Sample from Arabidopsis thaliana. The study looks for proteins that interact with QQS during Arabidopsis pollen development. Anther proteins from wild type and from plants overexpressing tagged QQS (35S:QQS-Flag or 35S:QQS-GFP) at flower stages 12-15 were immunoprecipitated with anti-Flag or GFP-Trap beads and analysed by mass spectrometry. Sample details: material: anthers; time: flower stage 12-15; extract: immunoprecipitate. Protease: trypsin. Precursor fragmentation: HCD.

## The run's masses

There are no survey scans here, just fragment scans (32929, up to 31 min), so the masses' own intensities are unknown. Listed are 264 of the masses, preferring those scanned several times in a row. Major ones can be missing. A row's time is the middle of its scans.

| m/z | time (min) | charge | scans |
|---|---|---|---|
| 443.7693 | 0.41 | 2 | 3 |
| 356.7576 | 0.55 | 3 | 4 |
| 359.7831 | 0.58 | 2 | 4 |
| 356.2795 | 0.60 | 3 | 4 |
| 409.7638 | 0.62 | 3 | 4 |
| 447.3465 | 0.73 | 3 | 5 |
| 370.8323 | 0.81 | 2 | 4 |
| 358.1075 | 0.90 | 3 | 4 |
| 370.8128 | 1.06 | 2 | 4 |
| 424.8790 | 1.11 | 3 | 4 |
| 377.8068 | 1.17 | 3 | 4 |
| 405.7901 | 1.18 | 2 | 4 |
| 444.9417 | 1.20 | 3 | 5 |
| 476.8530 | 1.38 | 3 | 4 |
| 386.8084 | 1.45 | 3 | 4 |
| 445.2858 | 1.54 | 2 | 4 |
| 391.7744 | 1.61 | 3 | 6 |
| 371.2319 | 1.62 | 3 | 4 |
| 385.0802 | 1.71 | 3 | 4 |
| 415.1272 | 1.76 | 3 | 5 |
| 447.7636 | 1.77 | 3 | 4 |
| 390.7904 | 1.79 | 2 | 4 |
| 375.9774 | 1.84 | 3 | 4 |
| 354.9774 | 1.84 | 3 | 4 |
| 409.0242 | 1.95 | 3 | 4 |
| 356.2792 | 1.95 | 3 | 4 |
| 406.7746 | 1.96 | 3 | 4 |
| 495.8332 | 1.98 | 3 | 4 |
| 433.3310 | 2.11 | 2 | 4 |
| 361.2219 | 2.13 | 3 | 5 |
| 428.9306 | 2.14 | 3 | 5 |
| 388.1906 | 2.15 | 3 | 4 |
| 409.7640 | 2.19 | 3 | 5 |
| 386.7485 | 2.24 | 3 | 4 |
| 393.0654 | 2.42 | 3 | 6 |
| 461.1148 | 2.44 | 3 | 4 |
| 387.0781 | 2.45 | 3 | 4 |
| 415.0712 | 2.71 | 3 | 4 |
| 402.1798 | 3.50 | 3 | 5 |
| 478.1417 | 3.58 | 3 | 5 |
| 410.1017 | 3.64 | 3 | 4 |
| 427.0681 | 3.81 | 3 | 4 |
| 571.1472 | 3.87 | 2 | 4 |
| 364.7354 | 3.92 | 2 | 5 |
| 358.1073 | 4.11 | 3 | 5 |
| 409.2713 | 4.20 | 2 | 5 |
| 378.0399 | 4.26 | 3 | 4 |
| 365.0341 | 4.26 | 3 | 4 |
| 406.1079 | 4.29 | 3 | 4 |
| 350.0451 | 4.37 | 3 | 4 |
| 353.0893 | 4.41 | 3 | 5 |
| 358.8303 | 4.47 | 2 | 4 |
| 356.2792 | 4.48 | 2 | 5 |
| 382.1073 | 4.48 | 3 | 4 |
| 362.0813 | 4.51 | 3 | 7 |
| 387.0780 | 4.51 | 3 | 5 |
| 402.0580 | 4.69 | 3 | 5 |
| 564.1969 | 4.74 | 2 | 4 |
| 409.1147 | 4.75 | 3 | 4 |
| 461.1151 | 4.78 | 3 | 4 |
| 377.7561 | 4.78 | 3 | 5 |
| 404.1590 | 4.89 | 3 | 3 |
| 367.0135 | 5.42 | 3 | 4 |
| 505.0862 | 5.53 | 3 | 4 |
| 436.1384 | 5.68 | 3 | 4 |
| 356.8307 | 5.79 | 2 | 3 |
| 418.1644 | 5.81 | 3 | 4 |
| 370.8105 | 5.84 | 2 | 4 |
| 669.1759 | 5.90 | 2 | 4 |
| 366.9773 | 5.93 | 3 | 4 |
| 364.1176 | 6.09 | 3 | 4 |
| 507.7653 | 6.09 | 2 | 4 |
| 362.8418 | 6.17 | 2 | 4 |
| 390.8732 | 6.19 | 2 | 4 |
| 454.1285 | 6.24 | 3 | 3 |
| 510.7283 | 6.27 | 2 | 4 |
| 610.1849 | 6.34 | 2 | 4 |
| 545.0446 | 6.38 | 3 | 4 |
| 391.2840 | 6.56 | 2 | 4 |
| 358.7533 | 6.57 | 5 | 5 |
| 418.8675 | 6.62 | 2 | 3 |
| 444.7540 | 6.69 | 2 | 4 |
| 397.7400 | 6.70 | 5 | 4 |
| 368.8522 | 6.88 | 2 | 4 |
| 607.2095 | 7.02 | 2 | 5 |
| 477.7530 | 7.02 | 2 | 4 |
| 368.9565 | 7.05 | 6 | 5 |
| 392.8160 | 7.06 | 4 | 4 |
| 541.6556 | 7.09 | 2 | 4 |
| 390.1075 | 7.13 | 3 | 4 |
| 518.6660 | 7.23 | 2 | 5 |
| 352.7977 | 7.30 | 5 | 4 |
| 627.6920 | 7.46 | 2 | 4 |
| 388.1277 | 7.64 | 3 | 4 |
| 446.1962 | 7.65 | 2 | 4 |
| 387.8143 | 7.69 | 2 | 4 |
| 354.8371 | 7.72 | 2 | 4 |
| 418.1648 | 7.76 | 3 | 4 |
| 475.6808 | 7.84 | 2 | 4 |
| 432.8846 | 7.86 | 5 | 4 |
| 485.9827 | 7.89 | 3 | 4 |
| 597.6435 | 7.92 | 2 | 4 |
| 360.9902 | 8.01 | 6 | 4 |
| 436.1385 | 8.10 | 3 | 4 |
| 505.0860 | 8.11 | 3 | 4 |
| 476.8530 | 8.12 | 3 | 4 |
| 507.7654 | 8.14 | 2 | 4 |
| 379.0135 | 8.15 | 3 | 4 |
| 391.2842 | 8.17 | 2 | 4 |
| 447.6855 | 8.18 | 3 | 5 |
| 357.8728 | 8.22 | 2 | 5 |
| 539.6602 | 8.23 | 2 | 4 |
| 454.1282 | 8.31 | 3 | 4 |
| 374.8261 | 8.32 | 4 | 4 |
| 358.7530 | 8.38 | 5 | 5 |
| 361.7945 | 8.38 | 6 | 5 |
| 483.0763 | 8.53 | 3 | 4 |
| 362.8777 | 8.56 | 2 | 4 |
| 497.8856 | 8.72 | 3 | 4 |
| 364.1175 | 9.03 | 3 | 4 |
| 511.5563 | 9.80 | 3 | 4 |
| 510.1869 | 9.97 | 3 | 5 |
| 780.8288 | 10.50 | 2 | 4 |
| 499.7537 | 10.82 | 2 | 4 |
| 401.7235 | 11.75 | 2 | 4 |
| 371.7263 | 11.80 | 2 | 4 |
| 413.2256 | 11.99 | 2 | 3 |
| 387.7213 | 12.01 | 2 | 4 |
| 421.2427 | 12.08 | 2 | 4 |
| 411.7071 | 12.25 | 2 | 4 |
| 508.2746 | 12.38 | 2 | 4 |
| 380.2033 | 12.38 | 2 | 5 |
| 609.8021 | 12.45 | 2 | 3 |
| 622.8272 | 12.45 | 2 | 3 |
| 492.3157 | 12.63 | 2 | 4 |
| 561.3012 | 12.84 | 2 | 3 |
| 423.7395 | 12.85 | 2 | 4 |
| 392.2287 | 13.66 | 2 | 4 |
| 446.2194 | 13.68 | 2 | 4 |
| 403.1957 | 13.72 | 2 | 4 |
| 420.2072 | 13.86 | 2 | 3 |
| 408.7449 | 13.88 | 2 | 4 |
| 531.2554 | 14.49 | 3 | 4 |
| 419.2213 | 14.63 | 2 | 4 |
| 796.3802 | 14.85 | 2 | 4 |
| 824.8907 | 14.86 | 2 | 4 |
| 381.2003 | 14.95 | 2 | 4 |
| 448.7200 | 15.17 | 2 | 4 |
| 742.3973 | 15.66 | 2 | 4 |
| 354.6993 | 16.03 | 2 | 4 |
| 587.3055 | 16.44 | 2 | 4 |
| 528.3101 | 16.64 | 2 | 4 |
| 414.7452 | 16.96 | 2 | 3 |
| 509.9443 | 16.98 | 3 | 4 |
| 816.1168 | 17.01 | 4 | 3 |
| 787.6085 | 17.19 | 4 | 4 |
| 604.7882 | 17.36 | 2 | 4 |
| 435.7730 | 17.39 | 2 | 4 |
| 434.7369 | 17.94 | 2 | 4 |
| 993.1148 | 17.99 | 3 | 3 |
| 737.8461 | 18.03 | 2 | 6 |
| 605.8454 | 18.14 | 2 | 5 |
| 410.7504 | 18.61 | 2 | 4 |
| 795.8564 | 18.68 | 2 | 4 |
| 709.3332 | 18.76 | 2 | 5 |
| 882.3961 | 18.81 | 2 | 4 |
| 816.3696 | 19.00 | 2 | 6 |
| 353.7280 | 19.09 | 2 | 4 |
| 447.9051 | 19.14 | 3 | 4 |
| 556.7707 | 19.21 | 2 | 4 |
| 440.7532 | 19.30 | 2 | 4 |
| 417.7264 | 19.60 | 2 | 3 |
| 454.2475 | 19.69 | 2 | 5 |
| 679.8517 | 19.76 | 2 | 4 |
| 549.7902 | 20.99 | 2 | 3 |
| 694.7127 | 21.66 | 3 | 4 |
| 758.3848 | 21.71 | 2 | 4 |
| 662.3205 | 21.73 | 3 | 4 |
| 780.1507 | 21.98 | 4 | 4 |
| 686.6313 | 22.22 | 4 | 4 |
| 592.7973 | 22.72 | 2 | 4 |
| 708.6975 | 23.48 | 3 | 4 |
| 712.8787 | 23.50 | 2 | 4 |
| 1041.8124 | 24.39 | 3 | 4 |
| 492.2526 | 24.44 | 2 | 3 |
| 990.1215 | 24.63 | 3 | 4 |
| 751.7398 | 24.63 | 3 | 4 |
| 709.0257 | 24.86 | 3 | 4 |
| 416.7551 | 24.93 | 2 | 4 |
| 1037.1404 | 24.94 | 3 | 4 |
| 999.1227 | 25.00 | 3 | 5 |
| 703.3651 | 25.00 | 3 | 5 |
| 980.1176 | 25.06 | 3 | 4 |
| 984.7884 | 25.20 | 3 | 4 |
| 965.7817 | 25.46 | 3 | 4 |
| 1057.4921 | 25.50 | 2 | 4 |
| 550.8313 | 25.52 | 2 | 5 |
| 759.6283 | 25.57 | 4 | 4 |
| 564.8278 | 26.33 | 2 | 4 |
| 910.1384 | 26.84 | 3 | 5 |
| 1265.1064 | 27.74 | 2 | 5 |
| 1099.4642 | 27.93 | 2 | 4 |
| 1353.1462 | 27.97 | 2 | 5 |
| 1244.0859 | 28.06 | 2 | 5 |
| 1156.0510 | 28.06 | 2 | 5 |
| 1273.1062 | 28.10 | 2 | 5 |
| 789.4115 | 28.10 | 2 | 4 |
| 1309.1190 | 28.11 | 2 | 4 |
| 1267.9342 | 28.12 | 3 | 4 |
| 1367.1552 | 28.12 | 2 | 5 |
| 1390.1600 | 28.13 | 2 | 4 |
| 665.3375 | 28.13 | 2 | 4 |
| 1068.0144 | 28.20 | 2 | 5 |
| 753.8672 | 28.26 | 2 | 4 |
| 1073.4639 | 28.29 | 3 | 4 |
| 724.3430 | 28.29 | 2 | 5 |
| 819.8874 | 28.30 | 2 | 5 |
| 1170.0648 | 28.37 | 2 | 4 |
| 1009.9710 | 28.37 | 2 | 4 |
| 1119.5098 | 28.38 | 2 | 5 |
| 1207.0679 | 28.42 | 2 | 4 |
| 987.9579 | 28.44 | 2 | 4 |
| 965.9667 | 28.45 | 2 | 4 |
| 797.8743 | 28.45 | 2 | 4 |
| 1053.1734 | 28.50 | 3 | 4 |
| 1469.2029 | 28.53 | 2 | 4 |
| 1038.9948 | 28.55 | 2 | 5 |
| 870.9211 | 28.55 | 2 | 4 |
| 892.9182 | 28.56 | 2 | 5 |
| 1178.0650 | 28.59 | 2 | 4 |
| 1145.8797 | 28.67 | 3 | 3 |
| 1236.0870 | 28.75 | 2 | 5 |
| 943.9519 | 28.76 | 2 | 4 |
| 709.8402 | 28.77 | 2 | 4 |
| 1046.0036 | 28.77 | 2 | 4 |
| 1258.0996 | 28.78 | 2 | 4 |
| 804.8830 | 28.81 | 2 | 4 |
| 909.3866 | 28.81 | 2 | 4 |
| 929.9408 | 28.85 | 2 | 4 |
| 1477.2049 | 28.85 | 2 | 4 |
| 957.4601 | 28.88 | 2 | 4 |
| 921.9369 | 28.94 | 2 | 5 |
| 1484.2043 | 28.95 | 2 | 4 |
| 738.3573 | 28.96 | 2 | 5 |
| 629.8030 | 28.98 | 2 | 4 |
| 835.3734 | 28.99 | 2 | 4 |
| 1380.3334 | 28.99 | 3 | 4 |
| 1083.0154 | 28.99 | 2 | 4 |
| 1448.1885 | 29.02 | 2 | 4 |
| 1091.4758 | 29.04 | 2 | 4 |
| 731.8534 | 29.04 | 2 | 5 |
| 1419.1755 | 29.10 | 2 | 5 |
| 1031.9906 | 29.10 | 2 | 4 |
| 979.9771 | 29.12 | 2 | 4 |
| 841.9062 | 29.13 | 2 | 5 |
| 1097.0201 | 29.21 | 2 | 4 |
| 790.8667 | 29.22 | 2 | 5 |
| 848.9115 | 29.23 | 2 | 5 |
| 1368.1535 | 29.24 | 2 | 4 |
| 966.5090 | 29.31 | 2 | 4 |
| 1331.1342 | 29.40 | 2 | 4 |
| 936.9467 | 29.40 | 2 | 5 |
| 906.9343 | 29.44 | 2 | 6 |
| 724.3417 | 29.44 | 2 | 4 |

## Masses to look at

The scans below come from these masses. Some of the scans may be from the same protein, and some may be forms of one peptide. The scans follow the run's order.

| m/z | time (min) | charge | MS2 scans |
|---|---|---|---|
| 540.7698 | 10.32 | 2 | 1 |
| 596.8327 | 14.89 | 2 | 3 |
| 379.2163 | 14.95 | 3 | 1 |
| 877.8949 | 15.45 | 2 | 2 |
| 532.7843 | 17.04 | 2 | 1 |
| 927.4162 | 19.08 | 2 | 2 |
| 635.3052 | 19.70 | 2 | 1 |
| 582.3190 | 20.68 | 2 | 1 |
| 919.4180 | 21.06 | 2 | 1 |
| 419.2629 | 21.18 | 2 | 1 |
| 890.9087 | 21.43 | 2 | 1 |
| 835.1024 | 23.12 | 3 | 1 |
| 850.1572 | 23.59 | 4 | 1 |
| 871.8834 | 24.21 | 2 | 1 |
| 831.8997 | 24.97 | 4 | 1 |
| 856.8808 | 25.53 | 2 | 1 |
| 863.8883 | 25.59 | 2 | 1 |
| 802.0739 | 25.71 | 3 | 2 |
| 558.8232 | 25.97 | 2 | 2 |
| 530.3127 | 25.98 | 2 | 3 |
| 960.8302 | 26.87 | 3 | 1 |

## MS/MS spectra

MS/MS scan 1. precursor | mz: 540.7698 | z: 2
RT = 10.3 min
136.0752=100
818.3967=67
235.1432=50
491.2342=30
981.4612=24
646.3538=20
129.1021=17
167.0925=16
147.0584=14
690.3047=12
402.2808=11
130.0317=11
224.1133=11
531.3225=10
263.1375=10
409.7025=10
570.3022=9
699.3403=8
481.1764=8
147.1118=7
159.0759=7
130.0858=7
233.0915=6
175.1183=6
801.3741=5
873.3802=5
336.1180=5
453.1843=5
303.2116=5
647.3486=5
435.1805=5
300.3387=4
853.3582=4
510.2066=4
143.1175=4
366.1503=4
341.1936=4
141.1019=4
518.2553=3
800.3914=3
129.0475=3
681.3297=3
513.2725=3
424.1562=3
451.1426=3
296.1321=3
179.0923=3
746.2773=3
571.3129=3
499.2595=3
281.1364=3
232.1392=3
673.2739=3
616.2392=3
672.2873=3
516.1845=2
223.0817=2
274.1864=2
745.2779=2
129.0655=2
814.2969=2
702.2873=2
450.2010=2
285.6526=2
Proposed sequence: VYD[Carbamidomethyl]DEVRK
Chance of being right: 0.90
Fragment assignments: 129.1021 -> y1-H2O, 130.0858 -> y1-NH3, 136.0752 -> immonium Y, 147.1118 -> y1, 235.1432 -> a2, 263.1375 -> b2, 303.2116 -> y2, 336.1180 -> internal YD[Carbamidomethyl], 402.2808 -> y3, 409.7025 -> y6++, 435.1805 -> b3, 451.1426 -> internal YD[Carbamidomethyl]D, 491.2342 -> y7++, 531.3225 -> y4, 646.3538 -> y5, 800.3914 -> y6-H2O, 801.3741 -> y6-NH3, 818.3967 -> y6, 981.4612 -> y7

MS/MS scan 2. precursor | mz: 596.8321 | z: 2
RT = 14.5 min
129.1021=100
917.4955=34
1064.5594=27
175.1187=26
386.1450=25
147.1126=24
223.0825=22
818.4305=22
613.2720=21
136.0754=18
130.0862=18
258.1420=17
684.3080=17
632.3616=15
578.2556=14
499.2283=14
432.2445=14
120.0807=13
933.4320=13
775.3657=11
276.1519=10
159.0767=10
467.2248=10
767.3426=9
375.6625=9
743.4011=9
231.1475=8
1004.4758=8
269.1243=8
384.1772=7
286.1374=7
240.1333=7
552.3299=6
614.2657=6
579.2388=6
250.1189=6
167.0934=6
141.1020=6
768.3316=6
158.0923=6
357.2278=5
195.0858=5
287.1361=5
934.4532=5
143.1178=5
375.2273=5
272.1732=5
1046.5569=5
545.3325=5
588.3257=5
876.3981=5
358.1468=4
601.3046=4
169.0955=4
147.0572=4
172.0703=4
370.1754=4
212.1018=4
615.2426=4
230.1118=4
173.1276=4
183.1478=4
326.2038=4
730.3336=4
Proposed sequence: KFVE[Carbamidomethyl]SLGVEK
Chance of being right: 0.75
Fragment assignments: 120.0807 -> immonium F, 129.1021 -> y1-H2O, 130.0862 -> y1-NH3, 147.1126 -> y1, 258.1420 -> y2-H2O, 276.1519 -> y2, 286.1374 -> internal GVE, 357.2278 -> b3-H2O, 375.2273 -> y3, 432.2445 -> y4, 545.3325 -> y5, 588.3257 -> parent-NH3++, 632.3616 -> y6, 743.4011 -> b6-H2O, 818.4305 -> b7, 917.4955 -> b8, 1046.5569 -> b9, 1064.5594 -> y9

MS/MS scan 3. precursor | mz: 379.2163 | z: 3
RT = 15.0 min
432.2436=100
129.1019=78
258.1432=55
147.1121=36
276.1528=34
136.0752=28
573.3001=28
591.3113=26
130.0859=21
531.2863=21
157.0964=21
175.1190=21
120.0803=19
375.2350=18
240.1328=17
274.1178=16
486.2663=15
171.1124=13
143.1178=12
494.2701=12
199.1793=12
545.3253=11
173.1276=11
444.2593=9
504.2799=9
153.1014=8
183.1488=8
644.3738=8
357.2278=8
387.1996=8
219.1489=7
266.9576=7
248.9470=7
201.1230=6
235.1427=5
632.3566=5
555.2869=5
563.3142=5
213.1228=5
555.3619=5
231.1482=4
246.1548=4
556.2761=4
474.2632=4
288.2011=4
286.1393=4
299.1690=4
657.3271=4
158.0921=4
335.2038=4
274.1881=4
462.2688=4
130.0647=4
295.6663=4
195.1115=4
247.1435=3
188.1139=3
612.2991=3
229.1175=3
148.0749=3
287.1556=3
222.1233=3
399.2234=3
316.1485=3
Proposed sequence: KFVESLGVEK
Chance of being right: 0.99
Fragment assignments: 120.0803 -> immonium F, 129.1019 -> y1-H2O, 130.0647 -> y2-NH3++, 130.0859 -> y1-NH3, 143.1178 -> internal LG-CO, 147.1121 -> y1, 157.0964 -> internal GV, 171.1124 -> internal LG, 173.1276 -> internal SL-CO, 188.1139 -> y3++, 201.1230 -> internal SL, 219.1489 -> internal FV-CO, 229.1175 -> internal VE, 247.1435 -> internal FV, 258.1432 -> y2-H2O, 276.1528 -> y2, 286.1393 -> internal GVE, 287.1556 -> b5-H2O++, 316.1485 -> internal VES, 357.2278 -> b3-H2O, 375.2350 -> b3, 399.2234 -> internal LGVE, 432.2436 -> y4, 486.2663 -> b4-H2O, 504.2799 -> b4, 545.3253 -> y5, 563.3142 -> a5, 573.3001 -> b5-H2O, 591.3113 -> b5, 632.3566 -> y6

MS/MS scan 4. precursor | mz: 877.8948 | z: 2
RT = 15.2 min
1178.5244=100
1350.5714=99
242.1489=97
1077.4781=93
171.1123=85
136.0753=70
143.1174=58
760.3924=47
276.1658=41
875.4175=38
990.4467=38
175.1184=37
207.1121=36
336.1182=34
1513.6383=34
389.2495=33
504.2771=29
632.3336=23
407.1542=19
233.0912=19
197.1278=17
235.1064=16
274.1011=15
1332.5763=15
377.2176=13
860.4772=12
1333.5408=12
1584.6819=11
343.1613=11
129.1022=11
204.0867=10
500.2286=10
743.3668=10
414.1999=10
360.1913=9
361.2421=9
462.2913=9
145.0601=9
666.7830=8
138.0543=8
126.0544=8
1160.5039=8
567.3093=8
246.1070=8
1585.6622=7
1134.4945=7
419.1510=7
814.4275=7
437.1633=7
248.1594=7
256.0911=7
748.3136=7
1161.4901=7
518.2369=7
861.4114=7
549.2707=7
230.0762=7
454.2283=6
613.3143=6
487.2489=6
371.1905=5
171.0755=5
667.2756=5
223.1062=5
Proposed sequence: GLAYD[Carbamidomethyl]TSDDQQDITR
Chance of being right: 0.75
Fragment assignments: 136.0753 -> immonium Y, 143.1174 -> a2, 171.1123 -> b2, 175.1184 -> y1, 207.1121 -> internal AY-CO, 235.1064 -> internal AY, 242.1489 -> b3, 246.1070 -> internal D[Carbamidomethyl]T-CO, 256.0911 -> internal D[Carbamidomethyl]T-H2O, 274.1011 -> internal D[Carbamidomethyl]T, 276.1658 -> y2, 336.1182 -> internal YD[Carbamidomethyl], 389.2495 -> y3, 407.1542 -> internal AYD[Carbamidomethyl], 437.1633 -> internal YD[Carbamidomethyl]T, 487.2489 -> y4-NH3, 504.2771 -> y4, 632.3336 -> y5, 666.7830 -> y11-H2O++, 667.2756 -> y11-NH3++, 743.3668 -> y6-NH3, 748.3136 -> y12-H2O++, 760.3924 -> y6, 875.4175 -> y7, 990.4467 -> y8, 1077.4781 -> y9, 1160.5039 -> y10-H2O, 1161.4901 -> y10-NH3, 1178.5244 -> y10, 1333.5408 -> y11-NH3, 1350.5714 -> y11, 1513.6383 -> y12, 1584.6819 -> y13

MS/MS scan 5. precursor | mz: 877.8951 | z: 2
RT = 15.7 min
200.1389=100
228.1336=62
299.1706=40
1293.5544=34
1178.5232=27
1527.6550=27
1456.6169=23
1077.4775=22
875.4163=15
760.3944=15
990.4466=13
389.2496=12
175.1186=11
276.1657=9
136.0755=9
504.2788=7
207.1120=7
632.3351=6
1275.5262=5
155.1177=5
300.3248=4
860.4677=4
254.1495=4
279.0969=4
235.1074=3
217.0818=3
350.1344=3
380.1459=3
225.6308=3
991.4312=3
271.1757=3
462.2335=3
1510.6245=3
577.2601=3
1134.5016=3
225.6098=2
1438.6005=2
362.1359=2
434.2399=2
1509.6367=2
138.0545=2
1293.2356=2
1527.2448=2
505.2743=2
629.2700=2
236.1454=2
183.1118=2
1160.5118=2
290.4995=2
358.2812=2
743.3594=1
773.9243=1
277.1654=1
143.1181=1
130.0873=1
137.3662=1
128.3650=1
Proposed sequence: [Carbamidomethyl]-GLAYDTSDDQQDITR
Chance of being right: 0.70
Fragment assignments: 136.0755 -> immonium Y, 175.1186 -> y1, 200.1389 -> a2, 207.1120 -> internal AY-CO, 217.0818 -> internal DT, 228.1336 -> b2, 235.1074 -> internal AY, 271.1757 -> a3, 276.1657 -> y2, 279.0969 -> internal YD, 299.1706 -> b3, 350.1344 -> internal AYD, 362.1359 -> internal YDT-H2O, 380.1459 -> internal YDT, 389.2496 -> y3, 434.2399 -> a4, 462.2335 -> b4, 504.2788 -> y4, 577.2601 -> b5, 632.3351 -> y5, 743.3594 -> y6-NH3, 760.3944 -> y6, 875.4163 -> y7, 990.4466 -> y8, 1077.4775 -> y9, 1160.5118 -> y10-H2O, 1178.5232 -> y10, 1293.5544 -> y11, 1438.6005 -> y12-H2O, 1456.6169 -> y12, 1509.6367 -> y13-H2O, 1510.6245 -> y13-NH3, 1527.6550 -> y13

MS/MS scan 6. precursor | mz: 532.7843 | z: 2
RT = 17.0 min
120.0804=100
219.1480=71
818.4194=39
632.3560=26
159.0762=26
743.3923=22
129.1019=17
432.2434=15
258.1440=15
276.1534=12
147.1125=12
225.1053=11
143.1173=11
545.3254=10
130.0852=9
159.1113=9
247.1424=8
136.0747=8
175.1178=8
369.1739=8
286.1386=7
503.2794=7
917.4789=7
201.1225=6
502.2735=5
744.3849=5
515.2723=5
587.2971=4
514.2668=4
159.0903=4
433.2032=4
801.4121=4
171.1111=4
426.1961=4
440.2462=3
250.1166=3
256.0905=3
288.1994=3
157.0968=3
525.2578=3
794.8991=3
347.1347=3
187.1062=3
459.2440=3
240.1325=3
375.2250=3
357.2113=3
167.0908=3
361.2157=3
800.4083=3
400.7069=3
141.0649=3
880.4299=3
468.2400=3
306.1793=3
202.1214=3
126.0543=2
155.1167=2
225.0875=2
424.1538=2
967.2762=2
Against scan 3, this peptide measures about 71.07 Da lighter. The peaks in common include scan 3's y1, y2, y4, y5 and y6. Shifted by that mass: scan 3's b4 to 433.2032 (b3 here).
Proposed sequence: FVE[Carbamidomethyl]SLGVEK
Chance of being right: 0.90
Fragment assignments: 120.0804 -> immonium F, 129.1019 -> y1-H2O, 130.0852 -> y1-NH3, 143.1173 -> internal LG-CO, 147.1125 -> y1, 157.0968 -> internal GV, 171.1111 -> internal LG, 201.1225 -> internal SL, 219.1480 -> a2, 247.1424 -> b2, 258.1440 -> y2-H2O, 276.1534 -> y2, 286.1386 -> internal VE[Carbamidomethyl], 357.2113 -> y3-H2O, 375.2250 -> y3, 400.7069 -> y7-H2O++, 432.2434 -> y4, 433.2032 -> b3, 459.2440 -> y8++, 545.3254 -> y5, 632.3560 -> y6, 800.4083 -> y7-H2O, 818.4194 -> y7, 917.4789 -> y8

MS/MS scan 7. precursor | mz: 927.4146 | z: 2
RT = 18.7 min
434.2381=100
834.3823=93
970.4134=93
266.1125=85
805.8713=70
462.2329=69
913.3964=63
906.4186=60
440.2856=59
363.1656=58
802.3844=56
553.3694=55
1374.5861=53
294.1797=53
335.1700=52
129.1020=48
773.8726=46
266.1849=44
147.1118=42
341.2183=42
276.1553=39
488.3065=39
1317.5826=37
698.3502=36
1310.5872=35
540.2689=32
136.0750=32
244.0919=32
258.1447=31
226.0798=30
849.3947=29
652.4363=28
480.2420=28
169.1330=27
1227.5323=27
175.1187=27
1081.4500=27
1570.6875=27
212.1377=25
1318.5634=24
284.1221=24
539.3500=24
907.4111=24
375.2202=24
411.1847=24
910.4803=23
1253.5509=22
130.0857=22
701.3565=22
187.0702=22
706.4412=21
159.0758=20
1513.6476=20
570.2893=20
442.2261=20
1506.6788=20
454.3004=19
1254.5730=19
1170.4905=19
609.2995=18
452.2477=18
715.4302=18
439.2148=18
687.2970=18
Proposed sequence: EGPPVFEQPE[Carbamidomethyl]M[Oxidation]TYEK
Chance of being right: 0.70
Fragment assignments: 129.1020 -> y1-H2O, 130.0857 -> y1-NH3, 136.0750 -> immonium Y, 147.1118 -> y1, 159.0758 -> a2, 187.0702 -> b2, 258.1447 -> y2-H2O, 266.1125 -> b3-H2O, 276.1553 -> y2, 284.1221 -> b3, 294.1797 -> internal PPV, 363.1656 -> b4-H2O, 439.2148 -> y3, 452.2477 -> a5, 462.2329 -> b5-H2O, 480.2420 -> b5, 540.2689 -> y4, 570.2893 -> internal PPVFE, 609.2995 -> b6-H2O, 687.2970 -> y5, 698.3502 -> internal PPVFEQ, 802.3844 -> y13-CH4SO++, 834.3823 -> y13++, 906.4186 -> y7-CH4SO, 970.4134 -> y7, 1081.4500 -> y8-NH3, 1227.5323 -> y9, 1310.5872 -> y10-CH4SO, 1374.5861 -> y10, 1570.6875 -> y12

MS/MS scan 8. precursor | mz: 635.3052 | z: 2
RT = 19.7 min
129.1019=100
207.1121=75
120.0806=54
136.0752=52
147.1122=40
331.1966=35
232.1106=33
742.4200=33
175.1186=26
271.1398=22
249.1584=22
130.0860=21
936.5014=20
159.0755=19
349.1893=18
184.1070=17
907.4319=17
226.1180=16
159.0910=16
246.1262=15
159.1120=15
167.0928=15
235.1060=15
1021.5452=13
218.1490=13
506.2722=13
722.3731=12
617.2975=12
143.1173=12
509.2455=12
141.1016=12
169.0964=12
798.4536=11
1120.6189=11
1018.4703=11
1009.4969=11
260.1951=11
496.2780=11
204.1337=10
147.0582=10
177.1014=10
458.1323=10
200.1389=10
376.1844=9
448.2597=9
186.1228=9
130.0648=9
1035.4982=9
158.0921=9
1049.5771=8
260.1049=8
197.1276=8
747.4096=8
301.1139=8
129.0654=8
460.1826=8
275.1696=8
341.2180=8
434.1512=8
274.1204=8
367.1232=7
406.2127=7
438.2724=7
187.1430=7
Proposed sequence: SFQC[Carbamidomethyl]E[Carbamidomethyl]LVMAK
Chance of being right: 0.75
Fragment assignments: 120.0806 -> immonium F, 129.1019 -> y1-H2O, 130.0860 -> y1-NH3, 147.1122 -> y1, 200.1389 -> y2-H2O, 207.1121 -> a2, 218.1490 -> y2, 235.1060 -> b2, 349.1893 -> y3, 448.2597 -> y4, 460.1826 -> internal C[Carbamidomethyl]E[Carbamidomethyl]L, 509.2455 -> y8-H2O++, 747.4096 -> y6, 907.4319 -> y7, 1018.4703 -> y8-NH3, 1035.4982 -> y8

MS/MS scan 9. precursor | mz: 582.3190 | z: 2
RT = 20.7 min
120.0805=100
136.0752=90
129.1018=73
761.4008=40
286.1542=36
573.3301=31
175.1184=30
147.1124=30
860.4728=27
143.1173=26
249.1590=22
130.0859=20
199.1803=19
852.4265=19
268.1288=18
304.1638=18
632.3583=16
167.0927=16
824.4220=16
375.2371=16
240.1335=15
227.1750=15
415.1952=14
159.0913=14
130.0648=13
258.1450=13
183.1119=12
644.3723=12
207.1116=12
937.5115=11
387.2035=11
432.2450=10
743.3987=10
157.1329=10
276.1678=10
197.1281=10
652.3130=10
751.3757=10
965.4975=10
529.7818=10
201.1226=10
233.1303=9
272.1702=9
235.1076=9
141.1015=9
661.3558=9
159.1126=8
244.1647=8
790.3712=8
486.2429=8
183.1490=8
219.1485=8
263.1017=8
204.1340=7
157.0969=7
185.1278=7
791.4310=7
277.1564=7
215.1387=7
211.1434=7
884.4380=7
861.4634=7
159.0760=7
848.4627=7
Compared with scan 3, the neutral mass is about 28.00 Da heavier. Shared peaks include that scan's y1, y4 and y6.
Proposed sequence: [Formyl]-KFVESLGVEK
Chance of being right: 0.80
Runners-up: K[Formyl]FVESLGVEK (confidence 0.10)
Same sequence; the site is what is uncertain.
Fragment assignments (first sequence): 120.0805 -> immonium F, 129.1018 -> a1, 130.0859 -> y1-NH3, 147.1124 -> y1, 157.0969 -> b1, 258.1450 -> y2-H2O, 276.1678 -> a2, 286.1542 -> b2-H2O, 304.1638 -> b2, 375.2371 -> a3, 432.2450 -> y4, 632.3583 -> y6, 743.3987 -> y7-H2O, 761.4008 -> y7, 860.4728 -> y8

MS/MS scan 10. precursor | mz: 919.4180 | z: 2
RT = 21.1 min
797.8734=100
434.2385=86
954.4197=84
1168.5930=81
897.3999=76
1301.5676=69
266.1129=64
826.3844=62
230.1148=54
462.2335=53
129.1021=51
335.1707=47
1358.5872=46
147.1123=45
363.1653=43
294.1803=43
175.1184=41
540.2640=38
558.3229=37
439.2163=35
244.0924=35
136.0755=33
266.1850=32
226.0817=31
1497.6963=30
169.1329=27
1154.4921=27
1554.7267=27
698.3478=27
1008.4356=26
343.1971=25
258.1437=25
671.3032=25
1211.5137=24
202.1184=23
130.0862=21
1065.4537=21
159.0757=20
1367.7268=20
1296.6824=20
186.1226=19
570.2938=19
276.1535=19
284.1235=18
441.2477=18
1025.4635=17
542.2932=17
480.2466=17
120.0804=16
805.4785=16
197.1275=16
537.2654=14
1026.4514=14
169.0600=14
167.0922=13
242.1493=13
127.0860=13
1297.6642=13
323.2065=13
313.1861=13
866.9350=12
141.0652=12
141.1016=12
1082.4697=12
Proposed sequence: EGPPVFEQPE[Carbamidomethyl]MTYEK
Chance of being right: 0.40
Runners-up: EGPPVFE[Carbamidomethyl]QPEMTYEK (confidence 0.35)
Same sequence; the site is what is uncertain.
Fragment assignments (first sequence): 120.0804 -> immonium F, 129.1021 -> y1-H2O, 130.0862 -> y1-NH3, 136.0755 -> immonium Y, 147.1123 -> y1, 159.0757 -> a2, 169.0600 -> b2-H2O, 258.1437 -> y2-H2O, 266.1129 -> b3-H2O, 276.1535 -> y2, 284.1235 -> b3, 294.1803 -> internal PPV, 363.1653 -> b4-H2O, 439.2163 -> y3, 441.2477 -> internal PPVF, 462.2335 -> b5-H2O, 480.2466 -> b5, 540.2640 -> y4, 570.2938 -> internal PPVFE, 671.3032 -> y5, 698.3478 -> internal PPVFEQ, 826.3844 -> y13++, 954.4197 -> y7, 1065.4537 -> y8-NH3, 1082.4697 -> y8, 1211.5137 -> y9, 1358.5872 -> y10

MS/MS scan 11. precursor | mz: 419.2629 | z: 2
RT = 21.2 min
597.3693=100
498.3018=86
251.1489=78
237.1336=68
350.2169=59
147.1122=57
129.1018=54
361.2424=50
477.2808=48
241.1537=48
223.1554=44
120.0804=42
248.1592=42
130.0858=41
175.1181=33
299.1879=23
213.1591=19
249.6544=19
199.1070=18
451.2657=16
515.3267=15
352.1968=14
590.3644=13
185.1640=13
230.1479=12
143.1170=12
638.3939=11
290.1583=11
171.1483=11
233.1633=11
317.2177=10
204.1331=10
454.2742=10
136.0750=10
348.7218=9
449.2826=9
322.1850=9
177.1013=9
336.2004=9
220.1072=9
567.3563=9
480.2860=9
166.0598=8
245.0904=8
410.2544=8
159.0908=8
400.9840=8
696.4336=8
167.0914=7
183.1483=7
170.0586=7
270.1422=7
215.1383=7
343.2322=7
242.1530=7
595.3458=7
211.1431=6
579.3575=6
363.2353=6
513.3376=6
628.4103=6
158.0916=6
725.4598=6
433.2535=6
Proposed sequence: [Formyl]-LVVHITK
Chance of being right: 0.90
Fragment assignments: 129.1018 -> y1-H2O, 130.0858 -> y1-NH3, 147.1122 -> y1, 213.1591 -> a2, 215.1383 -> internal IT, 223.1554 -> internal HI-CO, 230.1479 -> y2-H2O, 237.1336 -> internal VH, 241.1537 -> b2, 248.1592 -> y2, 249.6544 -> y4++, 251.1489 -> internal HI, 299.1879 -> y5++, 336.2004 -> internal VVH, 343.2322 -> y3-H2O, 348.7218 -> y6++, 350.2169 -> internal VHI, 352.1968 -> internal HIT, 361.2424 -> y3, 410.2544 -> parent-H2O++, 449.2826 -> a4, 451.2657 -> internal VHIT, 477.2808 -> b4, 480.2860 -> y4-H2O, 498.3018 -> y4, 579.3575 -> y5-H2O, 590.3644 -> b5, 597.3693 -> y5, 696.4336 -> y6

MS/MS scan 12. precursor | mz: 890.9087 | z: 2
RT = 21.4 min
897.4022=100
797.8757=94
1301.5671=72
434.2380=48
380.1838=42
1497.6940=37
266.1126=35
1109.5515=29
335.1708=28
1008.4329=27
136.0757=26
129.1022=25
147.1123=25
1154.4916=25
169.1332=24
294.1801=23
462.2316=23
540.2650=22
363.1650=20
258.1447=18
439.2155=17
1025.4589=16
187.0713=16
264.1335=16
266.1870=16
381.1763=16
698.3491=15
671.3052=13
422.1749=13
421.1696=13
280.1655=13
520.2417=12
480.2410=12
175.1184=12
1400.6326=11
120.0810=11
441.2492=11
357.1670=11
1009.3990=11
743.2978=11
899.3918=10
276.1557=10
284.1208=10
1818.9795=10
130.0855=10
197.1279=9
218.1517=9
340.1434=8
Proposed sequence: EGPPVFEQPEMTYEK
Chance of being right: 0.99
Fragment assignments: 120.0810 -> immonium F, 129.1022 -> y1-H2O, 130.0855 -> y1-NH3, 136.0757 -> immonium Y, 147.1123 -> y1, 169.1332 -> internal PV-CO, 187.0713 -> b2, 197.1279 -> internal PV, 258.1447 -> y2-H2O, 266.1126 -> b3-H2O, 276.1557 -> y2, 284.1208 -> b3, 294.1801 -> internal PPV, 363.1650 -> b4-H2O, 381.1763 -> b4, 439.2155 -> y3, 441.2492 -> internal PPVF, 462.2316 -> b5-H2O, 480.2410 -> b5, 540.2650 -> y4, 671.3052 -> y5, 698.3491 -> internal PPVFEQ, 797.8757 -> y13++, 897.4022 -> y7, 1008.4329 -> y8-NH3, 1025.4589 -> y8, 1154.4916 -> y9, 1301.5671 -> y10, 1400.6326 -> y11, 1497.6940 -> y12

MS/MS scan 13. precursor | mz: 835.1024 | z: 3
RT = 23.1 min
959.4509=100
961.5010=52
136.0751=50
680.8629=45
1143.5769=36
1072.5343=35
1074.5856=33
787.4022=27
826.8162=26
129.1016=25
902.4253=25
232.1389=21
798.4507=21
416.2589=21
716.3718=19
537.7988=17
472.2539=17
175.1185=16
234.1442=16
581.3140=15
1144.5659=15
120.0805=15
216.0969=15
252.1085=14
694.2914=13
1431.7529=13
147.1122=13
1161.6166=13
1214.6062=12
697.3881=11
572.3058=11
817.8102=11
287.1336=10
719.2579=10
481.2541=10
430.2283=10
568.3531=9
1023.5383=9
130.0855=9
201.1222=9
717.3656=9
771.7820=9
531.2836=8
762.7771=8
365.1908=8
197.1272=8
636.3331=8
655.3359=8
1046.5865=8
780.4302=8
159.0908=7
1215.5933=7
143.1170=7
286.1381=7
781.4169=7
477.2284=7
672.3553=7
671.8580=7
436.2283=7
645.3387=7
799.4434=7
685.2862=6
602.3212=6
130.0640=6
Proposed sequence: RVQLAETYLSQAALGDANADAIGR
Chance of being right: 0.99
Fragment assignments: 120.0805 -> b2-NH3++, 136.0751 -> immonium Y, 175.1185 -> y1, 201.1222 -> internal LS, 216.0969 -> internal SQ, 232.1389 -> y2, 286.1381 -> internal LGD, 287.1336 -> internal SQA, 416.2589 -> y4, 472.2539 -> b8-H2O++, 481.2541 -> b8++, 531.2836 -> y5, 537.7988 -> b9++, 568.3531 -> b5, 572.3058 -> b10-H2O++, 581.3140 -> b10++, 602.3212 -> y6, 636.3331 -> b11-H2O++, 645.3387 -> b11++, 671.8580 -> b12-H2O++, 672.3553 -> b12-NH3++, 680.8629 -> b12++, 697.3881 -> b6, 716.3718 -> y7, 780.4302 -> b7-H2O, 781.4169 -> b7-NH3, 787.4022 -> y8, 798.4507 -> b7, 902.4253 -> y9, 959.4509 -> y10, 961.5010 -> b8, 1046.5865 -> a9, 1072.5343 -> y11, 1074.5856 -> b9, 1143.5769 -> y12, 1161.6166 -> b10, 1214.6062 -> y13, 1431.7529 -> b13

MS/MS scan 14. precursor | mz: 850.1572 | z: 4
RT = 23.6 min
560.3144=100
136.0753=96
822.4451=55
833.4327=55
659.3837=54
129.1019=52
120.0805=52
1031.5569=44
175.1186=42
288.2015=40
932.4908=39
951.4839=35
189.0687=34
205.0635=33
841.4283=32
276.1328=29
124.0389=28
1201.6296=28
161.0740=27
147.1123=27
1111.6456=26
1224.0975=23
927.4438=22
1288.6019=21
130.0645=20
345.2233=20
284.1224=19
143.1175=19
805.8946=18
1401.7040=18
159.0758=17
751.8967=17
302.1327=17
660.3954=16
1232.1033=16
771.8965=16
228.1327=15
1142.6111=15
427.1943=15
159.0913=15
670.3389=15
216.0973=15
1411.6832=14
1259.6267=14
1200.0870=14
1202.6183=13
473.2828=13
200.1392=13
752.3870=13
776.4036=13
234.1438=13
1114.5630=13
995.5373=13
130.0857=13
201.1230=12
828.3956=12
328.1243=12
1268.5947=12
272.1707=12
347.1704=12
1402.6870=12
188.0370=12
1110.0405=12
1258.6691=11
Proposed sequence: GM[Oxidation]VDSVFQAPMGTGTH[Carbamidomethyl]HAVLSSYEYVSQGLR
Chance of being right: 0.35
Runners-up: GM[Oxidation]VDSVFQAPMGTGTHH[Carbamidomethyl]AVLSSYEYVSQGLR (confidence 0.35)
Same sequence; the site is what is uncertain.
Fragment assignments (first sequence): 120.0805 -> immonium F, 136.0753 -> immonium Y, 159.0758 -> internal GT, 161.0740 -> internal MG-CO, 175.1186 -> y1, 189.0687 -> internal MG, 201.1230 -> internal LS, 205.0635 -> b2, 216.0973 -> internal SQ, 276.1328 -> a3, 284.1224 -> internal VDS-H2O, 288.2015 -> y2, 302.1327 -> internal VDS, 345.2233 -> y3, 347.1704 -> internal FQA, 473.2828 -> y4, 560.3144 -> y5, 659.3837 -> y6, 822.4451 -> y7, 951.4839 -> y8, 1110.0405 -> y20++, 1114.5630 -> y9, 1224.0975 -> y22++, 1259.6267 -> y23++, 1288.6019 -> y11, 1401.7040 -> y12

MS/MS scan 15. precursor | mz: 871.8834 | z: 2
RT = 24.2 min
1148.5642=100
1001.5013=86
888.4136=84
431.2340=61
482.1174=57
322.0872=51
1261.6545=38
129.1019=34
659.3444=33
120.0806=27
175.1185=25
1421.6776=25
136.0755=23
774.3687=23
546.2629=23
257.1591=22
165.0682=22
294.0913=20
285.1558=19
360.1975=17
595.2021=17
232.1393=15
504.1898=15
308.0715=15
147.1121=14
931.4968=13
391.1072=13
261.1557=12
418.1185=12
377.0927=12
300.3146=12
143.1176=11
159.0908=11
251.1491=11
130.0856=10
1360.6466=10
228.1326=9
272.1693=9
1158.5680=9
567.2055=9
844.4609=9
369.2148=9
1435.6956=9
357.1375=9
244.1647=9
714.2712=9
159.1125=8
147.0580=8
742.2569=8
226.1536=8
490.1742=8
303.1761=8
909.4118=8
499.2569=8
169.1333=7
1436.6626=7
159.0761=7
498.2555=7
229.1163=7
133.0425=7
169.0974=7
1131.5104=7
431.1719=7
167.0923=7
Proposed sequence: M[Oxidation]C[Propionamide]C[Carbamidomethyl]LFINDLDAGAGR
Chance of being right: 0.90
Fragment assignments: 120.0806 -> immonium F, 133.0425 -> immonium C(cam), 175.1185 -> y1, 228.1326 -> internal IN, 229.1163 -> internal DL, 232.1393 -> y2, 294.0913 -> a2, 303.1761 -> y3, 322.0872 -> b2, 360.1975 -> y4, 418.1185 -> b3-CH4SO, 431.2340 -> y5, 482.1174 -> b3, 546.2629 -> y6, 567.2055 -> a4, 595.2021 -> b4, 659.3444 -> y7, 774.3687 -> y8, 888.4136 -> y9, 1001.5013 -> y10, 1148.5642 -> y11, 1261.6545 -> y12, 1421.6776 -> y13

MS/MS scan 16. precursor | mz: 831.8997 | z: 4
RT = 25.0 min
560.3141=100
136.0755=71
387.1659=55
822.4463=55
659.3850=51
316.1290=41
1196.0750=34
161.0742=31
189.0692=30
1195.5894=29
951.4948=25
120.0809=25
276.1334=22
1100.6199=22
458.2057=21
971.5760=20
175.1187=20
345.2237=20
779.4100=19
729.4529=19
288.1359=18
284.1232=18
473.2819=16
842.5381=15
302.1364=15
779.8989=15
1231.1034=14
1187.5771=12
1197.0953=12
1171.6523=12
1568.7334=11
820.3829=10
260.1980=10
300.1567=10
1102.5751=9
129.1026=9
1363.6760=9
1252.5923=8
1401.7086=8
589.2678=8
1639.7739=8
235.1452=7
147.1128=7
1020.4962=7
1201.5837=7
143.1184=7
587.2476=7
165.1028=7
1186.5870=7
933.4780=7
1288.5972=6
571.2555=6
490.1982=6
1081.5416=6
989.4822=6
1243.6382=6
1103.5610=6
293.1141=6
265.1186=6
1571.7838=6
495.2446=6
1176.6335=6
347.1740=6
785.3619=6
Proposed sequence: GMVDSVFQAPMGTGTHHAVLSSYEYVSQGLR
Chance of being right: 0.99
Fragment assignments: 120.0809 -> immonium F, 136.0755 -> immonium Y, 161.0742 -> a2, 175.1187 -> y1, 189.0692 -> b2, 265.1186 -> internal YE-CO, 276.1334 -> internal FQ, 284.1232 -> internal VDS-H2O, 288.1359 -> b3, 293.1141 -> internal YE, 302.1364 -> internal VDS, 345.2237 -> y3, 347.1740 -> internal FQA, 473.2819 -> y4, 490.1982 -> b5, 560.3141 -> y5, 571.2555 -> b6-H2O, 589.2678 -> b6, 659.3850 -> y6, 822.4463 -> y7, 933.4780 -> y8-H2O, 951.4948 -> y8, 1081.5416 -> y20++, 1186.5870 -> y22-H2O++, 1195.5894 -> y22++, 1201.5837 -> y10, 1231.1034 -> y23++, 1288.5972 -> y11, 1401.7086 -> y12, 1568.7334 -> y29++, 1571.7838 -> y14

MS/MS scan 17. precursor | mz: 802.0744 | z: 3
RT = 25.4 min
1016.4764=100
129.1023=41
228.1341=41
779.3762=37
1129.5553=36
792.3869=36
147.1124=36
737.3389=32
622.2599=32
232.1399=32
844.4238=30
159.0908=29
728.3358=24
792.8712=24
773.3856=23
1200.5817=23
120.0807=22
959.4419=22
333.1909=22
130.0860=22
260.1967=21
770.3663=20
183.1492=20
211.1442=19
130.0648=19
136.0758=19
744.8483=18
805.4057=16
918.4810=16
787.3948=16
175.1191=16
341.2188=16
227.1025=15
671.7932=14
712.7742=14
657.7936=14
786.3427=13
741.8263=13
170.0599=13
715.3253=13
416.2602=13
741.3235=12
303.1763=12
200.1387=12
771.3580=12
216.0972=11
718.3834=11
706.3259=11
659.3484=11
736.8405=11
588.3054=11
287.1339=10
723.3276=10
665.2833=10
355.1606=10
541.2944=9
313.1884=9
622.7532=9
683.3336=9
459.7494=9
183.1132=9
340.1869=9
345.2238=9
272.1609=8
Against scan 13, this peptide measures about 99.08 Da lighter. Shared peaks include scan 13's y1, y2 and y4.
Proposed sequence: VQLAETYLSQAALGDANAD[Carbamidomethyl]AIGR
Chance of being right: 0.90
Fragment assignments: 136.0758 -> immonium Y, 175.1191 -> y1, 200.1387 -> a2, 228.1341 -> b2, 232.1399 -> y2, 287.1339 -> internal SQA, 313.1884 -> internal QLA, 341.2188 -> b3, 345.2238 -> y3, 416.2602 -> y4, 541.2944 -> b5, 588.3054 -> y5, 659.3484 -> y6, 773.3856 -> y7, 787.3948 -> b7-H2O, 805.4057 -> b7, 844.4238 -> y8, 918.4810 -> b8, 959.4419 -> y9, 1016.4764 -> y10, 1129.5553 -> y11, 1200.5817 -> y12

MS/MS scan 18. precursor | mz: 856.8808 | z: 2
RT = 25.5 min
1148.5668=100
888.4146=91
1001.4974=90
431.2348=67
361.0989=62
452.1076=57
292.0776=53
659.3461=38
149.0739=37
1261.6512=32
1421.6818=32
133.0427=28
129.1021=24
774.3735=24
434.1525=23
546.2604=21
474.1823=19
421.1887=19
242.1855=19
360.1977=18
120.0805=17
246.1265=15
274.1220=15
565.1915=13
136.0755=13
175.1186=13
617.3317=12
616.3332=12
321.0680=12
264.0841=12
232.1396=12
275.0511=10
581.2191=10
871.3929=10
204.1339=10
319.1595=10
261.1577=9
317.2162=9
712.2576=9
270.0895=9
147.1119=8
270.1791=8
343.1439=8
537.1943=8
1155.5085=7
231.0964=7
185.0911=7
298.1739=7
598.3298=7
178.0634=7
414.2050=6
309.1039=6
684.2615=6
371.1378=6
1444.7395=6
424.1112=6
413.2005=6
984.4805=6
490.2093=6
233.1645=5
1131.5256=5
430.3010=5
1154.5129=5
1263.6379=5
Relative to scan 15, this peptide measures about 30.01 Da lighter. Shared peaks include that scan's y6, y7, y8, y9, y10, y11, y12 and y13. Shifted by that mass: that scan's b2 to 292.0776, b3 to 452.1076, b4 to 565.1915.
Proposed sequence: MC[Carbamidomethyl]C[Carbamidomethyl]LFINDLDAGAGR
Chance of being right: 0.99
Fragment assignments: 120.0805 -> immonium F, 133.0427 -> immonium C(cam), 175.1186 -> y1, 232.1396 -> y2, 233.1645 -> internal LF-CO, 246.1265 -> internal C[Carbamidomethyl]L-CO, 261.1577 -> internal LF, 264.0841 -> a2, 274.1220 -> internal C[Carbamidomethyl]L, 292.0776 -> b2, 321.0680 -> internal C[Carbamidomethyl]C[Carbamidomethyl], 360.1977 -> y4, 414.2050 -> y5-NH3, 421.1887 -> internal C[Carbamidomethyl]LF, 424.1112 -> a3, 431.2348 -> y5, 434.1525 -> internal C[Carbamidomethyl]C[Carbamidomethyl]L, 452.1076 -> b3, 537.1943 -> a4, 546.2604 -> y6, 565.1915 -> b4, 581.2191 -> internal C[Carbamidomethyl]C[Carbamidomethyl]LF, 659.3461 -> y7, 684.2615 -> a5, 712.2576 -> b5, 774.3735 -> y8, 871.3929 -> y9-NH3, 888.4146 -> y9, 984.4805 -> y10-NH3, 1001.4974 -> y10, 1148.5668 -> y11, 1261.6512 -> y12, 1421.6818 -> y13

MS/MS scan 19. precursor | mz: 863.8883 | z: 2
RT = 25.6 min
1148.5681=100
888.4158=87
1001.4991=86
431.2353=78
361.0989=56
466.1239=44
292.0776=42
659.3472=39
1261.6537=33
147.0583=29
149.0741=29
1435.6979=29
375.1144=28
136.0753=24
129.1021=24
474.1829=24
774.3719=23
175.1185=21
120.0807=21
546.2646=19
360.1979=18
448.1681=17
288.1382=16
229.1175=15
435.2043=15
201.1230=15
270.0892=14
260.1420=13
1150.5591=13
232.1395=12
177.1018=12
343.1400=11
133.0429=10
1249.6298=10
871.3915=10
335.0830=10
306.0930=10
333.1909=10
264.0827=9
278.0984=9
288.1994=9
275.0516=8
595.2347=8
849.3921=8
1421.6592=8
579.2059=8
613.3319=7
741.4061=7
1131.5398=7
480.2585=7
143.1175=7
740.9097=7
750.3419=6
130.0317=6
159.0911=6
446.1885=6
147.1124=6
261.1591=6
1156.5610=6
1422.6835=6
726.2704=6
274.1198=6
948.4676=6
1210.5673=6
Compared with scan 18, the neutral mass is about 14.01 Da heavier. Shared peaks include scan 18's y5, y6, y7, y8, y9, y10, y11 and y12. Moved by the same mass: that scan's b3 to 466.1239, b4 to 579.2059, b5 to 726.2704, y13 to 1435.6979.
Proposed sequence: MC[Carbamidomethyl]C[Propionamide]LFINDLDAGAGR
Chance of being right: 0.90
Fragment assignments: 120.0807 -> immonium F, 133.0429 -> immonium C(cam), 175.1185 -> y1, 201.1230 -> internal DL-CO, 229.1175 -> internal DL, 232.1395 -> y2, 260.1420 -> internal C[Propionamide]L-CO, 261.1591 -> internal LF, 264.0827 -> a2, 288.1382 -> internal C[Propionamide]L, 292.0776 -> b2, 335.0830 -> internal C[Carbamidomethyl]C[Propionamide], 360.1979 -> y4, 431.2353 -> y5, 435.2043 -> internal C[Propionamide]LF, 448.1681 -> internal C[Carbamidomethyl]C[Propionamide]L, 466.1239 -> b3, 546.2646 -> y6, 579.2059 -> b4, 595.2347 -> internal C[Carbamidomethyl]C[Propionamide]LF, 659.3472 -> y7, 726.2704 -> b5, 774.3719 -> y8, 871.3915 -> y9-NH3, 888.4158 -> y9, 1001.4991 -> y10, 1131.5398 -> y11-NH3, 1148.5681 -> y11, 1261.6537 -> y12, 1435.6979 -> y13

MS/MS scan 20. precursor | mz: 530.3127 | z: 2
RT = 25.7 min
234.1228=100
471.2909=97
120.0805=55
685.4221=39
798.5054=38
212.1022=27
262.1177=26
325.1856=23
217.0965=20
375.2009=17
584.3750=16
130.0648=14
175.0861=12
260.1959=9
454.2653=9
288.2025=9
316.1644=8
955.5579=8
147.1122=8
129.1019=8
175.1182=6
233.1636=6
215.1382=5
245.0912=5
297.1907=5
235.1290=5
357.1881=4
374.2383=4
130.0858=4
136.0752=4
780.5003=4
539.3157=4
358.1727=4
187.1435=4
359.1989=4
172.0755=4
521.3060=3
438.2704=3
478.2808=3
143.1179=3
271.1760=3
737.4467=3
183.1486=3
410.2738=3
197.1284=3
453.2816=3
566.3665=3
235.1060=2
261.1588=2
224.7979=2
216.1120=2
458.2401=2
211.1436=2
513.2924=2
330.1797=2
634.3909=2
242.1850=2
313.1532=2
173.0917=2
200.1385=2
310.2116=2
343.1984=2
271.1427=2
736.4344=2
Proposed sequence: NFLTLPNIK
Chance of being right: 0.99
Fragment assignments: 120.0805 -> immonium F, 129.1019 -> y1-H2O, 130.0858 -> y1-NH3, 147.1122 -> y1, 183.1486 -> internal LP-CO, 187.1435 -> internal LT-CO, 197.1284 -> internal LT-H2O, 211.1436 -> internal LP, 212.1022 -> internal PN, 215.1382 -> internal LT, 233.1636 -> internal FL-CO, 234.1228 -> a2, 242.1850 -> y2-H2O, 245.0912 -> b2-NH3, 260.1959 -> y2, 261.1588 -> internal FL, 262.1177 -> b2, 325.1856 -> internal LPN, 357.1881 -> b3-H2O, 358.1727 -> b3-NH3, 374.2383 -> y3, 375.2009 -> b3, 438.2704 -> internal LPNI, 453.2816 -> y4-H2O, 454.2653 -> y4-NH3, 458.2401 -> b4-H2O, 471.2909 -> y4, 521.3060 -> parent-H2O++, 584.3750 -> y5, 685.4221 -> y6, 780.5003 -> y7-H2O, 798.5054 -> y7

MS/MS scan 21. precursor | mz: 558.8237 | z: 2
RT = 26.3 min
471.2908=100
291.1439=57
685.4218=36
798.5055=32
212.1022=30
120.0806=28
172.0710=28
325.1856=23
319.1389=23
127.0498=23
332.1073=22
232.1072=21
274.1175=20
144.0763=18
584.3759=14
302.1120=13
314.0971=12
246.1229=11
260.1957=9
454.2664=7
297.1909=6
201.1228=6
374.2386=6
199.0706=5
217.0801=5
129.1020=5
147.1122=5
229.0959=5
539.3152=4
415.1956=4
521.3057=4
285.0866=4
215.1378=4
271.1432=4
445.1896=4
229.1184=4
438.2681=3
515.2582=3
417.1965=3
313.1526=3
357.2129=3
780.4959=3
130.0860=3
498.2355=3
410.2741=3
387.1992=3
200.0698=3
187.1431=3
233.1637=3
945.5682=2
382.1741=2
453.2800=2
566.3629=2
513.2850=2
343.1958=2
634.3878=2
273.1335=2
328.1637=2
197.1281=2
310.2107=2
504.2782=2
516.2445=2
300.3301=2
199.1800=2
Against scan 20, this peptide measures about 57.02 Da heavier. Shared peaks include that scan's y1, y2, y3, y4, y5, y6 and y7. Moved by the same mass: that scan's b2 to 319.1389.
Proposed sequence: [Carbamidomethyl]-NFLTLPNIK
Chance of being right: 0.80
Fragment assignments: 120.0806 -> immonium F, 129.1020 -> y1-H2O, 130.0860 -> y1-NH3, 144.0763 -> a1, 147.1122 -> y1, 172.0710 -> b1, 187.1431 -> internal LT-CO, 197.1281 -> internal LT-H2O, 212.1022 -> internal PN, 215.1378 -> internal LT, 260.1957 -> y2, 291.1439 -> a2, 302.1120 -> b2-NH3, 319.1389 -> b2, 325.1856 -> internal LPN, 357.2129 -> y3-NH3, 374.2386 -> y3, 415.1956 -> b3-NH3, 438.2681 -> internal LPNI, 453.2800 -> y4-H2O, 454.2664 -> y4-NH3, 471.2908 -> y4, 515.2582 -> b4-H2O, 516.2445 -> b4-NH3, 584.3759 -> y5, 685.4218 -> y6, 780.4959 -> y7-H2O, 798.5055 -> y7, 945.5682 -> y8

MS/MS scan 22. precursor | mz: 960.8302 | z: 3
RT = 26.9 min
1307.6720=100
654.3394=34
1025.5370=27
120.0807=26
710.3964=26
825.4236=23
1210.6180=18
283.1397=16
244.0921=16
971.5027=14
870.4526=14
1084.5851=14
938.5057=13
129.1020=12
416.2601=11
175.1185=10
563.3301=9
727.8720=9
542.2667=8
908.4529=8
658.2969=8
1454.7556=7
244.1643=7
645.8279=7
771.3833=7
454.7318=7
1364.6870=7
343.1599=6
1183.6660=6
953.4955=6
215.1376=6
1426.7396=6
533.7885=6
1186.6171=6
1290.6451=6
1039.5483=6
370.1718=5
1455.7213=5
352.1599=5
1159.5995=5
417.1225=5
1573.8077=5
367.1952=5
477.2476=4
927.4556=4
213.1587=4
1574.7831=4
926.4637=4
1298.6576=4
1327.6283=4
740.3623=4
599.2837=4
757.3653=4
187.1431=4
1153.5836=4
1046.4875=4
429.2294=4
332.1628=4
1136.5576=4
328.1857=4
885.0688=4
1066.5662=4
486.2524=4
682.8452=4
Proposed sequence: [Carbamidomethyl]-IKDEDIVTLVDQFPGQSIDFFGALR
Chance of being right: 0.35
Runners-up: IKDED[Carbamidomethyl]IVTLVDQFPGQSIDFFGALR (confidence 0.15); IKD[Carbamidomethyl]EDIVTLVDQFPGQSIDFFGALR (confidence 0.10); IKDE[Carbamidomethyl]DIVTLVDQFPGQSIDFFGALR (confidence 0.10)
Same sequence; the site is what is uncertain.
Fragment assignments (first sequence): 120.0807 -> immonium F, 175.1185 -> y1, 187.1431 -> internal TL-CO, 213.1587 -> internal IV, 215.1376 -> internal TL, 244.0921 -> internal DQ, 283.1397 -> internal PGQ, 328.1857 -> internal DIV, 343.1599 -> internal VDQ, 370.1718 -> internal PGQS, 416.2601 -> y4, 477.2476 -> b8-H2O++, 486.2524 -> b8++, 533.7885 -> b9-H2O++, 563.3301 -> y5, 645.8279 -> y12-NH3++, 654.3394 -> y12++, 658.2969 -> b5, 710.3964 -> y6, 727.8720 -> y13++, 771.3833 -> b6, 825.4236 -> y7, 870.4526 -> b7, 938.5057 -> y8, 953.4955 -> b8-H2O, 971.5027 -> b8, 1025.5370 -> y9, 1066.5662 -> b9-H2O, 1084.5851 -> b9, 1210.6180 -> y11, 1290.6451 -> y12-NH3, 1307.6720 -> y12, 1426.7396 -> b12, 1573.8077 -> b13

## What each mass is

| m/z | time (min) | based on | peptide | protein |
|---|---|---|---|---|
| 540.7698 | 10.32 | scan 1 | VYD[Carbamidomethyl]DEVRK | RCA |
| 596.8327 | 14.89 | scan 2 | KFVE[Carbamidomethyl]SLGVEK (uncertain) | RCA, if the peptide is right |
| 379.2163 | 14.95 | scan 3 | KFVESLGVEK | RCA |
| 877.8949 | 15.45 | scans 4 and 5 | GLAYD[Carbamidomethyl]TSDDQQDITR (uncertain) | RCA, if the peptide is right |
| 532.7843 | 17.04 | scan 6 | FVE[Carbamidomethyl]SLGVEK | RCA |
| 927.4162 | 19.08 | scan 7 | EGPPVFEQPE[Carbamidomethyl]M[Oxidation]TYEK (uncertain) | RCA, if the peptide is right |
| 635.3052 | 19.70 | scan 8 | SFQC[Carbamidomethyl]E[Carbamidomethyl]LVMAK (uncertain) | RCA, if the peptide is right |
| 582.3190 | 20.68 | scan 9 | [Formyl]-KFVESLGVEK (site uncertain) | RCA |
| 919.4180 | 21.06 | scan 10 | EGPPVFEQPE[Carbamidomethyl]MTYEK (only a guess) | RCA, if the peptide is right |
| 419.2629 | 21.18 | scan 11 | [Formyl]-LVVHITK | RCA |
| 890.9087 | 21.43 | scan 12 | EGPPVFEQPEMTYEK | RCA |
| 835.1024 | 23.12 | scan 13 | RVQLAETYLSQAALGDANADAIGR | RCA |
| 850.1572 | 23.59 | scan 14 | GM[Oxidation]VDSVFQAPMGTGTH[Carbamidomethyl]HAVLSSYEYVSQGLR (only a guess) | RCA, if the peptide is right |
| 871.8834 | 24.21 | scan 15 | M[Oxidation]C[Propionamide]C[Carbamidomethyl]LFINDLDAGAGR | RCA |
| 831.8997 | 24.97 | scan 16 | GMVDSVFQAPMGTGTHHAVLSSYEYVSQGLR | RCA |
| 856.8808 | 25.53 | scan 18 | MC[Carbamidomethyl]C[Carbamidomethyl]LFINDLDAGAGR | RCA |
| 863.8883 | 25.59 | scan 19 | MC[Carbamidomethyl]C[Propionamide]LFINDLDAGAGR | RCA |
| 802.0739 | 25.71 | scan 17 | VQLAETYLSQAALGDANAD[Carbamidomethyl]AIGR | RCA |
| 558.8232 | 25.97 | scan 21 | [Carbamidomethyl]-NFLTLPNIK (uncertain) | RCA, if the peptide is right |
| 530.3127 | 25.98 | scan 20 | NFLTLPNIK | RCA |
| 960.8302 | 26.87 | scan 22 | [Carbamidomethyl]-IKDEDIVTLVDQFPGQSIDFFGALR (only a guess) | RCA, if the peptide is right |

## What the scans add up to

- Scans 1, 3, 6, 9, 11, 12, 13, 15, 16, 17, 18, 19 and 20: 10 peptides of Ribulose bisphosphate carboxylase/oxygenase activase, chloroplastic (RCA, P10896). These scans cover residues 90-120, 141-156, 222-236, 352-368, 378-392 and 409-432 of its 474 residues. Scans 2, 4, 5, 7, 8, 10, 14, 21 and 22 may belong here too.